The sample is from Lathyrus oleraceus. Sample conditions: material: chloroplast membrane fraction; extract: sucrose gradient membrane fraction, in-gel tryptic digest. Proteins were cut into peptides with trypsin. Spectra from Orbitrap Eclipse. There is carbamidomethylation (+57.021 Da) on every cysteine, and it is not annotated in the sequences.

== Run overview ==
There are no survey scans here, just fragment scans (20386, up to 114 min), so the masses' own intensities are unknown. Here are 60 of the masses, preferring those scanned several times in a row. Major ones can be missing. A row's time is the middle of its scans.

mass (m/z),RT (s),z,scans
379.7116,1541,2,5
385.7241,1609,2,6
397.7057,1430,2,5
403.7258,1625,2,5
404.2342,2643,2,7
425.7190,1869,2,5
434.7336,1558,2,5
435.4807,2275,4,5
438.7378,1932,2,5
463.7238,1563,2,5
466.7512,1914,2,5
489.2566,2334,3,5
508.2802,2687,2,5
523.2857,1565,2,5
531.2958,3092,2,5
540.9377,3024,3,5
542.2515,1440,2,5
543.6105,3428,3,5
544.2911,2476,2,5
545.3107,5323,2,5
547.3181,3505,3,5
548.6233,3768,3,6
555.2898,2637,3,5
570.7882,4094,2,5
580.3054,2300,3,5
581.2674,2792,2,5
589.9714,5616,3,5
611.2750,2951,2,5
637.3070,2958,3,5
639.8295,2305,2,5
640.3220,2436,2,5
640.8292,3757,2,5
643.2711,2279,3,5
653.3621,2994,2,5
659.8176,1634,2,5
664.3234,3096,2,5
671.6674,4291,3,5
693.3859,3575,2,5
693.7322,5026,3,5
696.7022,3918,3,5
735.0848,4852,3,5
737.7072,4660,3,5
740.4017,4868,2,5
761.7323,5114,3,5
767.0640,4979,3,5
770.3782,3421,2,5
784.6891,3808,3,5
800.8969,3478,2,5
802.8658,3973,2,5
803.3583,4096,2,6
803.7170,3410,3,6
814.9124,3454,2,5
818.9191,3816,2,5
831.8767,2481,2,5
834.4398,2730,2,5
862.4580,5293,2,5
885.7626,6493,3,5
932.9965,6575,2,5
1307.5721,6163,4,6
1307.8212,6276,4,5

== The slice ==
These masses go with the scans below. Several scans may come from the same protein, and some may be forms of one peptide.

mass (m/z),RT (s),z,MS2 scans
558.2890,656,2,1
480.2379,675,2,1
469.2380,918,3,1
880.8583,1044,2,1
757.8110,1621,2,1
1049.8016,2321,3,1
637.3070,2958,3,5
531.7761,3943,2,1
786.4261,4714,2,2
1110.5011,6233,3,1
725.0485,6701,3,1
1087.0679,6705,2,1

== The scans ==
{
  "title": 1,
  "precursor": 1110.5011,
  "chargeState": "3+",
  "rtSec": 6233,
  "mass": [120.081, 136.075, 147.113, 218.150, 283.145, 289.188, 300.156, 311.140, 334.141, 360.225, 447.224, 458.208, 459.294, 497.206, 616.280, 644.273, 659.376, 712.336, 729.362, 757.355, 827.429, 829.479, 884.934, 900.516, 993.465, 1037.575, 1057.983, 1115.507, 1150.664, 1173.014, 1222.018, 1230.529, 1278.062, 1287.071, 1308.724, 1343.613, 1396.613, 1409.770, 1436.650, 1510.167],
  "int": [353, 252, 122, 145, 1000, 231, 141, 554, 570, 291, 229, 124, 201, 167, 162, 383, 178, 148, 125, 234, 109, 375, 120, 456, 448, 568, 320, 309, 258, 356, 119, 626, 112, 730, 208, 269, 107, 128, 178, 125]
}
Candidate: FYFGEILDDDEGCDDETSALHAGIAEVAAAK
Conf.: 99%
Source protein: Protein TIC 100 (KIW84_057159, A0A9D4X3G5)
Interpreted peaks: 147.113 [y1], 218.150 [y2], 289.188 [y3], 360.225 [y4], 459.294 [y5], 659.376 [y7], 829.479 [y9], 900.516 [y10], 1037.575 [y11], 1150.664 [y12], 1308.724 [y14], 1409.770 [y15], 827.429 [y17(2+)], 884.934 [y18(2+)], 993.465 [y20(2+)], 1057.983 [y21(2+)], 1115.507 [y22(2+)], 1173.014 [y23(2+)], 1230.529 [y24(2+)], 1287.071 [y25(2+)], 1343.613 [y26(2+)], 1436.650 [y28(2+)], 1510.167 [y29(2+)], 311.140 [b2], 458.208 [b3], 644.273 [b5], 757.355 [b6], 1222.018 [y24-NH3(2+)], 1278.062 [y25-H2O(2+)], 283.145 [a2], 616.280 [a5], 729.362 [a6], 300.156 [int. GEI], 334.141 [int. FGE], 447.224 [int. FGEI], 497.206 [int. YFGE], 120.081 [immonium F], 136.075 [immonium Y]

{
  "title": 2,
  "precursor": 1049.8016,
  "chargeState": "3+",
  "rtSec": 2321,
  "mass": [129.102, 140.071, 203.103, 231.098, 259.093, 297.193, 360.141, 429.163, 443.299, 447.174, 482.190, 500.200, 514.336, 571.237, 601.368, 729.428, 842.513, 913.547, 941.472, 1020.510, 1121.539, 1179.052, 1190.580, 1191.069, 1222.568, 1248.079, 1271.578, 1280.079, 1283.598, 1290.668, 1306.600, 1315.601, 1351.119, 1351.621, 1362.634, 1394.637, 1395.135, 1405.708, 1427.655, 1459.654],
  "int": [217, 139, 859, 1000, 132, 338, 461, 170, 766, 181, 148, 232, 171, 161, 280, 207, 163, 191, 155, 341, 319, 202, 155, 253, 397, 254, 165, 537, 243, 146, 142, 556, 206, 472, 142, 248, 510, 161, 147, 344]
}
Candidate: TEESAADSDSDSAANYKDTM[Oxidation]EALQSAPAKK
Conf.: 99%
Source protein: Protein TIC 100 (KIW84_057159, A0A9D4X3G5)
Interpreted peaks: 443.299 [y4], 514.336 [y5], 601.368 [y6], 729.428 [y7], 842.513 [y8], 913.547 [y9], 1290.668 [y12], 1405.708 [y13], 941.472 [y17(2+)], 1020.510 [y19(2+)], 1121.539 [y21(2+)], 1179.052 [y22(2+)], 1222.568 [y23(2+)], 1280.079 [y24(2+)], 1315.601 [y25(2+)], 1351.119 [y26(2+)], 1394.637 [y27(2+)], 231.098 [b2], 360.141 [b3], 447.174 [b4], 129.102 [y1-H2O], 1248.079 [y24-CH4SO(2+)], 1271.578 [y24-NH3(2+)], 1283.598 [y25-CH4SO(2+)], 1306.600 [y25-H2O(2+)], 1362.634 [y27-CH4SO(2+)], 429.163 [b4-H2O], 500.200 [b5-H2O], 571.237 [b6-H2O], 203.103 [a2], 259.093 [int. EE], 297.193 [int. PAK], 1351.621 [y26(2+)+i], 1395.135 [y27(2+)+i]

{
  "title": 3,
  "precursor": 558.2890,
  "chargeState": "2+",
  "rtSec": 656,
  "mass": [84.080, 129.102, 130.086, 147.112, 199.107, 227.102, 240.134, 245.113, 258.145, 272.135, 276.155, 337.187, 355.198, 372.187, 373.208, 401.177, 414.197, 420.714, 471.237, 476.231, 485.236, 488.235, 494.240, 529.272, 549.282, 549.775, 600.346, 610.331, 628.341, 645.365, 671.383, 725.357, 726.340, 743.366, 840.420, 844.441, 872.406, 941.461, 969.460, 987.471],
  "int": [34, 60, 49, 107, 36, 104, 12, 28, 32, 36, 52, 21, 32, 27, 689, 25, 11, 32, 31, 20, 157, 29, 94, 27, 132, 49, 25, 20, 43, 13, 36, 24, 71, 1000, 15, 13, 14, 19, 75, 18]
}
Candidate: RDEKVDPEK
Conf.: 99%
Source protein: Protein TIC 100 (KIW84_057159, A0A9D4X3G5)
Interpreted peaks: 147.112 [y1], 276.155 [y2], 373.208 [y3], 488.235 [y4], 844.441 [y7], 272.135 [b2], 401.177 [b3], 529.272 [b4], 628.341 [b5], 743.366 [b6], 372.187 [b6(2+)], 840.420 [b7], 420.714 [b7(2+)], 969.460 [b8], 485.236 [b8(2+)], 129.102 [y1-H2O], 130.086 [y1-NH3], 258.145 [y2-H2O], 355.198 [y3-H2O], 941.461 [y8-H2O], 471.237 [y8-H2O(2+)], 610.331 [b5-H2O], 725.357 [b6-H2O], 726.340 [b6-NH3], 476.231 [b8-H2O(2+)], 600.346 [a5], 549.282 [parent-H2O(2+)], 549.775 [parent-NH3(2+)], 199.107 [int. PE-CO], 227.102 [int. PE], 84.080 [immonium K-NH3]

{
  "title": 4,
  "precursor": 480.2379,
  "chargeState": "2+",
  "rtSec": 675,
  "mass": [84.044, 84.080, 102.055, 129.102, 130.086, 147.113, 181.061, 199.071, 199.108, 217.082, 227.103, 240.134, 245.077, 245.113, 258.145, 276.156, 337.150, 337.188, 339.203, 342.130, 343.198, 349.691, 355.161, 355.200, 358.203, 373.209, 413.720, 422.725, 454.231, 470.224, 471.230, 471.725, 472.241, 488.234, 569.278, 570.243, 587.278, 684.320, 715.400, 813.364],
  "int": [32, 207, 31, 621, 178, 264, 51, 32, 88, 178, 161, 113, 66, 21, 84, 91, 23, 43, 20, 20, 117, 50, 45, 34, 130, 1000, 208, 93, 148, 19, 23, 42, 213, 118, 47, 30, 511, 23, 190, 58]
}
Relative to scan 3, this peptide measures about 156.10 Da lighter. Recurring here: that scan's y1, y2, y3 and y4. Moved by the same mass: scan 3's b3 to 245.077 (b2 here), b5 to 472.241 (b4 here), b7 to 684.320 (b6 here), b8 to 813.364 (b7 here).
Candidate: DEKVDPEK
Conf.: 99%
Source protein: Protein TIC 100 (KIW84_057159, A0A9D4X3G5)
Interpreted peaks: 147.113 [y1], 276.156 [y2], 373.209 [y3], 488.234 [y4], 715.400 [y6], 358.203 [y6(2+)], 422.725 [y7(2+)], 245.077 [b2], 472.241 [b4], 684.320 [b6], 813.364 [b7], 129.102 [y1-H2O], 130.086 [y1-NH3], 258.145 [y2-H2O], 355.200 [y3-H2O], 470.224 [y4-H2O], 349.691 [y6-NH3(2+)], 413.720 [y7-H2O(2+)], 355.161 [b3-H2O], 454.231 [b4-H2O], 570.243 [b5-NH3], 217.082 [a2], 471.230 [parent-H2O(2+)], 471.725 [parent-NH3(2+)], 199.108 [int. PE-CO], 227.103 [int. PE], 342.130 [int. DPE], 343.198 [int. KVD], 84.044 [immonium E-H2O], 84.080 [immonium K-NH3], 102.055 [immonium E]

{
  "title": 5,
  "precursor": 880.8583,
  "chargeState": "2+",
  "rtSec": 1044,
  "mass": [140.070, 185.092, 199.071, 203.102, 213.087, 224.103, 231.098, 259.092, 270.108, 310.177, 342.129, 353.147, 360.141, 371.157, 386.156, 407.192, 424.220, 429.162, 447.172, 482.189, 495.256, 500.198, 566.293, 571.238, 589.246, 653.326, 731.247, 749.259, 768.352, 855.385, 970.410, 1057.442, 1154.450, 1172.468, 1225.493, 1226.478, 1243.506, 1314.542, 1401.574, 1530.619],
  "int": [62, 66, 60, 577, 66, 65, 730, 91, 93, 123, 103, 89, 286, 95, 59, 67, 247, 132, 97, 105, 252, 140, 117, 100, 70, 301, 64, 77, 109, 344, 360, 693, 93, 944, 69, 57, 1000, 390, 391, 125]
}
Compared with scan 2, the neutral mass is about 1386.68 Da lighter. Recurring here: that scan's b2, b3 and b4.
Candidate: TEESAADSDSDSAANYK
Conf.: 99%
Source protein: Protein TIC 100 (KIW84_057159, A0A9D4X3G5)
Interpreted peaks: 310.177 [y2], 424.220 [y3], 495.256 [y4], 566.293 [y5], 653.326 [y6], 768.352 [y7], 855.385 [y8], 970.410 [y9], 1057.442 [y10], 1172.468 [y11], 1243.506 [y12], 1314.542 [y13], 1401.574 [y14], 1530.619 [y15], 231.098 [b2], 360.141 [b3], 447.172 [b4], 589.246 [b6], 407.192 [y3-NH3], 1154.450 [y11-H2O], 1225.493 [y12-H2O], 1226.478 [y12-NH3], 213.087 [b2-H2O], 342.129 [b3-H2O], 429.162 [b4-H2O], 500.198 [b5-H2O], 571.238 [b6-H2O], 203.102 [a2], 259.092 [int. EE]

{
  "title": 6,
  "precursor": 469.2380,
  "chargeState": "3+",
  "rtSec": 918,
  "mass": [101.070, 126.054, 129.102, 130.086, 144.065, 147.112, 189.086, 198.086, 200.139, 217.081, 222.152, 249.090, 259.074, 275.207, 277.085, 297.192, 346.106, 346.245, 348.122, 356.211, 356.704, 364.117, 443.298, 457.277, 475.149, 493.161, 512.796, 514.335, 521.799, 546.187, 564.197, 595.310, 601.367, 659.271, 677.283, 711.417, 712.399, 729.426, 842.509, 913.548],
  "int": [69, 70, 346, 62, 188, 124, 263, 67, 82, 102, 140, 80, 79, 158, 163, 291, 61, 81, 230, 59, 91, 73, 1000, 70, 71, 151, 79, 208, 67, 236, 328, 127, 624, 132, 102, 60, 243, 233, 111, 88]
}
Against scan 2, the neutral mass is about 1741.69 Da lighter. The peaks in common include scan 2's y4, y5, y6, y7, y8 and y9.
Candidate: DTM[Oxidation]EALQSAPAKK
Conf.: 99%
Source protein: Protein TIC 100 (KIW84_057159, A0A9D4X3G5)
Interpreted peaks: 147.112 [y1], 275.207 [y2], 346.245 [y3], 443.298 [y4], 222.152 [y4(2+)], 514.335 [y5], 601.367 [y6], 729.426 [y7], 842.509 [y8], 913.548 [y9], 457.277 [y9(2+)], 521.799 [y10(2+)], 595.310 [y11(2+)], 217.081 [b2], 364.117 [b3], 493.161 [b4], 564.197 [b5], 677.283 [b6], 129.102 [y1-H2O], 130.086 [y1-NH3], 711.417 [y7-H2O], 712.399 [y7-NH3], 356.211 [y7-H2O(2+)], 356.704 [y7-NH3(2+)], 512.796 [y10-H2O(2+)], 346.106 [b3-H2O], 475.149 [b4-H2O], 546.187 [b5-H2O], 659.271 [b6-H2O], 189.086 [a2], 200.139 [int. AK], 249.090 [int. TM[Oxidation]], 259.074 [int. M[Oxidation]E-H2O], 277.085 [int. M[Oxidation]E], 297.192 [int. PAK], 348.122 [int. M[Oxidation]EA], 101.070 [immonium Q]

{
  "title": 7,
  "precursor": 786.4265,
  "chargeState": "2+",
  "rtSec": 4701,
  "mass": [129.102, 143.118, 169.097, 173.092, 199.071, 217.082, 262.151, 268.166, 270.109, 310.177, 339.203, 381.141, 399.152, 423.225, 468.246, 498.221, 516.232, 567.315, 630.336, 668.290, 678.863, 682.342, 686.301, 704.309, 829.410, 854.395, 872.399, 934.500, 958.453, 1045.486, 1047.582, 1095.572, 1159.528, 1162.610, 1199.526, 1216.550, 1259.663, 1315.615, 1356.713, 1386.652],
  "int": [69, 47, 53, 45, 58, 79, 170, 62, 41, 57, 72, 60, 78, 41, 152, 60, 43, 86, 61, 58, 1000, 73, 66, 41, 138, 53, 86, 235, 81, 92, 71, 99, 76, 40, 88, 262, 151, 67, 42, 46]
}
Candidate: KSPPDLPSFLLDSR
Conf.: 90%
Source protein: ATP-dependent Clp protease proteolytic subunit (KIW84_065795, A0A9D5AAQ2)
Interpreted peaks: 262.151 [y2], 934.500 [y8], 1047.582 [y9], 1162.610 [y10], 1259.663 [y11], 630.336 [y11(2+)], 1356.713 [y12], 678.863 [y12(2+)], 423.225 [int. PPDL]
Further peaks fit a co-eluting peptide: EASEVSTPAVAVGNSEFDVSAYK, charge 3, m/z 786.38; its peaks: 310.177 [y2], 468.246 [y4], 516.232 [b5], 567.315 [y5], 682.342 [y6], 704.309 [b7], 829.410 [y7], 872.399 [b9], 958.453 [y8], 1045.486 [y9], 1159.528 [y10], 1216.550 [y11], 1315.615 [y12], 1386.652 [y13]

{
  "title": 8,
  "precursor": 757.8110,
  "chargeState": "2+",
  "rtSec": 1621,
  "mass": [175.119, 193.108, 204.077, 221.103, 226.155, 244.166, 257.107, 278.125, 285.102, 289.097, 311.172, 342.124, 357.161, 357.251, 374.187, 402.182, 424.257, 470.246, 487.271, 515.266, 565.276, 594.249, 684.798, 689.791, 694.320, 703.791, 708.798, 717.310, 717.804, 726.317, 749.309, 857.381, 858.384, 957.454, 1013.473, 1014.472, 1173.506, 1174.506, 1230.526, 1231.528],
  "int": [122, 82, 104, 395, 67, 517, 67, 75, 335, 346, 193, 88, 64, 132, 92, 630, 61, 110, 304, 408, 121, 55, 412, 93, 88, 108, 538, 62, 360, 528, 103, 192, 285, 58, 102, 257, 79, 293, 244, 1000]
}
Candidate: M[Oxidation]HGCGVYEFNER
Conf.: 99%
Source protein: Protein TIC 100 (KIW84_057159, A0A9D4X3G5)
Interpreted peaks: 175.119 [y1], 565.276 [y4], 694.320 [y5], 857.381 [y6], 1013.473 [y8], 1173.506 [y9], 1230.526 [y10], 285.102 [b2], 342.124 [b3], 221.103 [b2-CH4SO], 278.125 [b3-CH4SO], 594.249 [b6-CH4SO], 257.107 [a2], 749.309 [parent-NH3(2+)]

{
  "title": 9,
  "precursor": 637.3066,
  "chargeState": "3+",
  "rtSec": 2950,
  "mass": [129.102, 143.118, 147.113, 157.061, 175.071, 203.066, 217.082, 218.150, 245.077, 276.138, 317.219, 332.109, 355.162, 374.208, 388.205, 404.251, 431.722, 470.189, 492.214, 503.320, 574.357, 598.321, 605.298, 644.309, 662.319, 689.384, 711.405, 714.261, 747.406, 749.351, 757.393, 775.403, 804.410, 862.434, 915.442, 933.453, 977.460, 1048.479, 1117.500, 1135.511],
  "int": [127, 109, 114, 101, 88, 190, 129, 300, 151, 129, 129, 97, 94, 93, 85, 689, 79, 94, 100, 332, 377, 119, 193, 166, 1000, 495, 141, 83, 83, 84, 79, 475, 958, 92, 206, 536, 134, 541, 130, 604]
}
Candidate: M[Oxidation]KSELGLSDEDDAVSVAK
Conf.: 99%
Source protein: Protein TIC 100 (KIW84_057159, A0A9D4X3G5)
Interpreted peaks: 147.113 [y1], 218.150 [y2], 317.219 [y3], 404.251 [y4], 503.320 [y5], 574.357 [y6], 689.384 [y7], 804.410 [y8], 933.453 [y9], 1048.479 [y10], 1135.511 [y11], 276.138 [b2], 492.214 [b4], 605.298 [b5], 662.319 [b6], 775.403 [b7], 388.205 [b7(2+)], 862.434 [b8], 431.722 [b8(2+)], 977.460 [b9], 129.102 [y1-H2O], 915.442 [y9-H2O], 1117.500 [y11-H2O], 598.321 [b6-CH4SO], 644.309 [b6-H2O], 711.405 [b7-CH4SO], 757.393 [b7-H2O], 747.406 [a7], 175.071 [int. SD-CO], 203.066 [int. SD], 217.082 [int. SE], 245.077 [int. DE], 332.109 [int. SDE]

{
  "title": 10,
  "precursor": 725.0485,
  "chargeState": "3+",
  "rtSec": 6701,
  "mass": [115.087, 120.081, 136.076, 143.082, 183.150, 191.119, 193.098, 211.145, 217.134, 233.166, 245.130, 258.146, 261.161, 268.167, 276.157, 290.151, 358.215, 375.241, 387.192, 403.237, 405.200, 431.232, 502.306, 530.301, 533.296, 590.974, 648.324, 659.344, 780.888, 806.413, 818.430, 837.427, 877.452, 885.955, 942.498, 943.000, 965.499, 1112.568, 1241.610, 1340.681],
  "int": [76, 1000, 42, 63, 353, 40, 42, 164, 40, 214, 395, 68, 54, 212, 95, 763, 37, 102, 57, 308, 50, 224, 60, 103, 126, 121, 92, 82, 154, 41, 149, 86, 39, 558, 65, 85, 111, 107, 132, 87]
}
Candidate: AAFLPLGYVEFFGIDKEEK
Conf.: 99%
Source protein: Protein TIC 100 (KIW84_057159, A0A9D4X3G5)
Interpreted peaks: 276.157 [y2], 405.200 [y3], 533.296 [y4], 648.324 [y5], 818.430 [y7], 965.499 [y8], 1112.568 [y9], 1241.610 [y10], 1340.681 [y11], 780.888 [y13(2+)], 837.427 [y14(2+)], 885.955 [y15(2+)], 942.498 [y16(2+)], 143.082 [b2], 290.151 [b3], 403.237 [b4], 258.146 [y2-H2O], 387.192 [y3-H2O], 115.087 [a2], 375.241 [a4], 183.150 [int. LP-CO], 211.145 [int. LP], 233.166 [int. FL-CO], 261.161 [int. FL], 268.167 [int. PLG], 358.215 [int. FLP], 431.232 [int. PLGY], 530.301 [int. PLGYV], 659.344 [int. PLGYVE], 120.081 [immonium F], 136.076 [immonium Y], 943.000 [y16(2+)+i]

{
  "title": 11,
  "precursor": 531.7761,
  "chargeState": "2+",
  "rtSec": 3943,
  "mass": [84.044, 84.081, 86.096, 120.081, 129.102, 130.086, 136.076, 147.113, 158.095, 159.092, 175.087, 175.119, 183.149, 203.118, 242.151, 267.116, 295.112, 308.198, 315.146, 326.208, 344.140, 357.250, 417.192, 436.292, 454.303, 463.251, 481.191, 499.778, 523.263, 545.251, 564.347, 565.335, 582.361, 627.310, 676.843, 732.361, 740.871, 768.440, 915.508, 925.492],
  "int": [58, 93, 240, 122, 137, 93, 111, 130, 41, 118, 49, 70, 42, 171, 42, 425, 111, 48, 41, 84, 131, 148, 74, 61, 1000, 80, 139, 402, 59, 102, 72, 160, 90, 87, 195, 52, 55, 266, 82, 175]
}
Candidate: M[Oxidation]FWQPPLK
Conf.: 99%
Source protein: Protein TIC 100 (KIW84_057159, A0A9D4X3G5)
Interpreted peaks: 147.113 [y1], 357.250 [y3], 454.303 [y4], 582.361 [y5], 768.440 [y6], 915.508 [y7], 295.112 [b2], 481.191 [b3], 129.102 [y1-H2O], 130.086 [y1-NH3], 436.292 [y4-H2O], 565.335 [y5-NH3], 417.192 [b3-CH4SO], 545.251 [b4-CH4SO], 267.116 [a2], 499.778 [parent-CH4SO(2+)], 523.263 [parent-NH3(2+)], 308.198 [int. PPL], 315.146 [int. WQ], 84.044 [immonium Q-NH3], 84.081 [immonium K-NH3], 86.096 [immonium L/I], 120.081 [immonium F], 159.092 [immonium W]

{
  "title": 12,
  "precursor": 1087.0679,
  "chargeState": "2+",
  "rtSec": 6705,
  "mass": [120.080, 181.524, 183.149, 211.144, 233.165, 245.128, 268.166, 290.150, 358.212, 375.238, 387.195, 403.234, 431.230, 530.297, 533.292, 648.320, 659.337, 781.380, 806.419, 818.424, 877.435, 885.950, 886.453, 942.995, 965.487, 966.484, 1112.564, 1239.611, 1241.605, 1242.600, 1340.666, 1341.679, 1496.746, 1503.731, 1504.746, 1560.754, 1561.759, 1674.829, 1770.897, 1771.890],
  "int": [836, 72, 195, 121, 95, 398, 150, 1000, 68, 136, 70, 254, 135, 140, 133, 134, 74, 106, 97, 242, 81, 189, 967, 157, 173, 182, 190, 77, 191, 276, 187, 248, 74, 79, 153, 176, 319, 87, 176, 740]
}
The same neutral mass as scan 10, at another charge and at about the same time. Recurring here: scan 10's y4, y5, y7, y8, y9, y10, y11 and y15(2+).
Candidate: AAFLPLGYVEFFGIDKEEK
Conf.: 99%
Source protein: Protein TIC 100 (KIW84_057159, A0A9D4X3G5)
Interpreted peaks: 533.292 [y4], 648.320 [y5], 818.424 [y7], 965.487 [y8], 1112.564 [y9], 1241.605 [y10], 1340.666 [y11], 1503.731 [y12], 1560.754 [y13], 1770.897 [y15], 885.950 [y15(2+)], 290.150 [b3], 403.234 [b4], 877.435 [y15-NH3(2+)], 375.238 [a4], 183.149 [int. LP-CO], 211.144 [int. LP], 268.166 [int. PLG], 358.212 [int. FLP], 431.230 [int. PLGY], 530.297 [int. PLGYV], 659.337 [int. PLGYVE], 120.080 [immonium F], 966.484 [y8+i], 1242.600 [y10+i], 1341.679 [y11+i], 1561.759 [y13+i]

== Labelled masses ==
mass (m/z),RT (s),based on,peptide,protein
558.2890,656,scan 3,RDEKVDPEK,Protein TIC 100 (A0A9D4X3G5)
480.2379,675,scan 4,DEKVDPEK,Protein TIC 100 (A0A9D4X3G5)
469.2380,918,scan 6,DTM[Oxidation]EALQSAPAKK,Protein TIC 100 (A0A9D4X3G5)
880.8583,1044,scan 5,TEESAADSDSDSAANYK,Protein TIC 100 (A0A9D4X3G5)
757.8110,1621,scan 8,M[Oxidation]HGCGVYEFNER,Protein TIC 100 (A0A9D4X3G5)
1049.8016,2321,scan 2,TEESAADSDSDSAANYKDTM[Oxidation]EALQSAPAKK,Protein TIC 100 (A0A9D4X3G5)
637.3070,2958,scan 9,M[Oxidation]KSELGLSDEDDAVSVAK,Protein TIC 100 (A0A9D4X3G5)
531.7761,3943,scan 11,M[Oxidation]FWQPPLK,Protein TIC 100 (A0A9D4X3G5)
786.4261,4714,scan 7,KSPPDLPSFLLDSR,ATP-dependent Clp protease proteolytic subunit (A0A9D5AAQ2)
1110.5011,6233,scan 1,FYFGEILDDDEGCDDETSALHAGIAEVAAAK,Protein TIC 100 (A0A9D4X3G5)
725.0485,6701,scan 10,AAFLPLGYVEFFGIDKEEK,Protein TIC 100 (A0A9D4X3G5)
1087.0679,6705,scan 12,AAFLPLGYVEFFGIDKEEK,Protein TIC 100 (A0A9D4X3G5)

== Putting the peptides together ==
- Scans 1, 2, 3, 4, 5, 6, 8, 9, 10, 11 and 12: 10 peptides of Protein TIC 100 (KIW84_057159, A0A9D4X3G5). These scans cover residues 52-81, 331-342, 348-378, 520-555 and 619-636 of its 829 residues.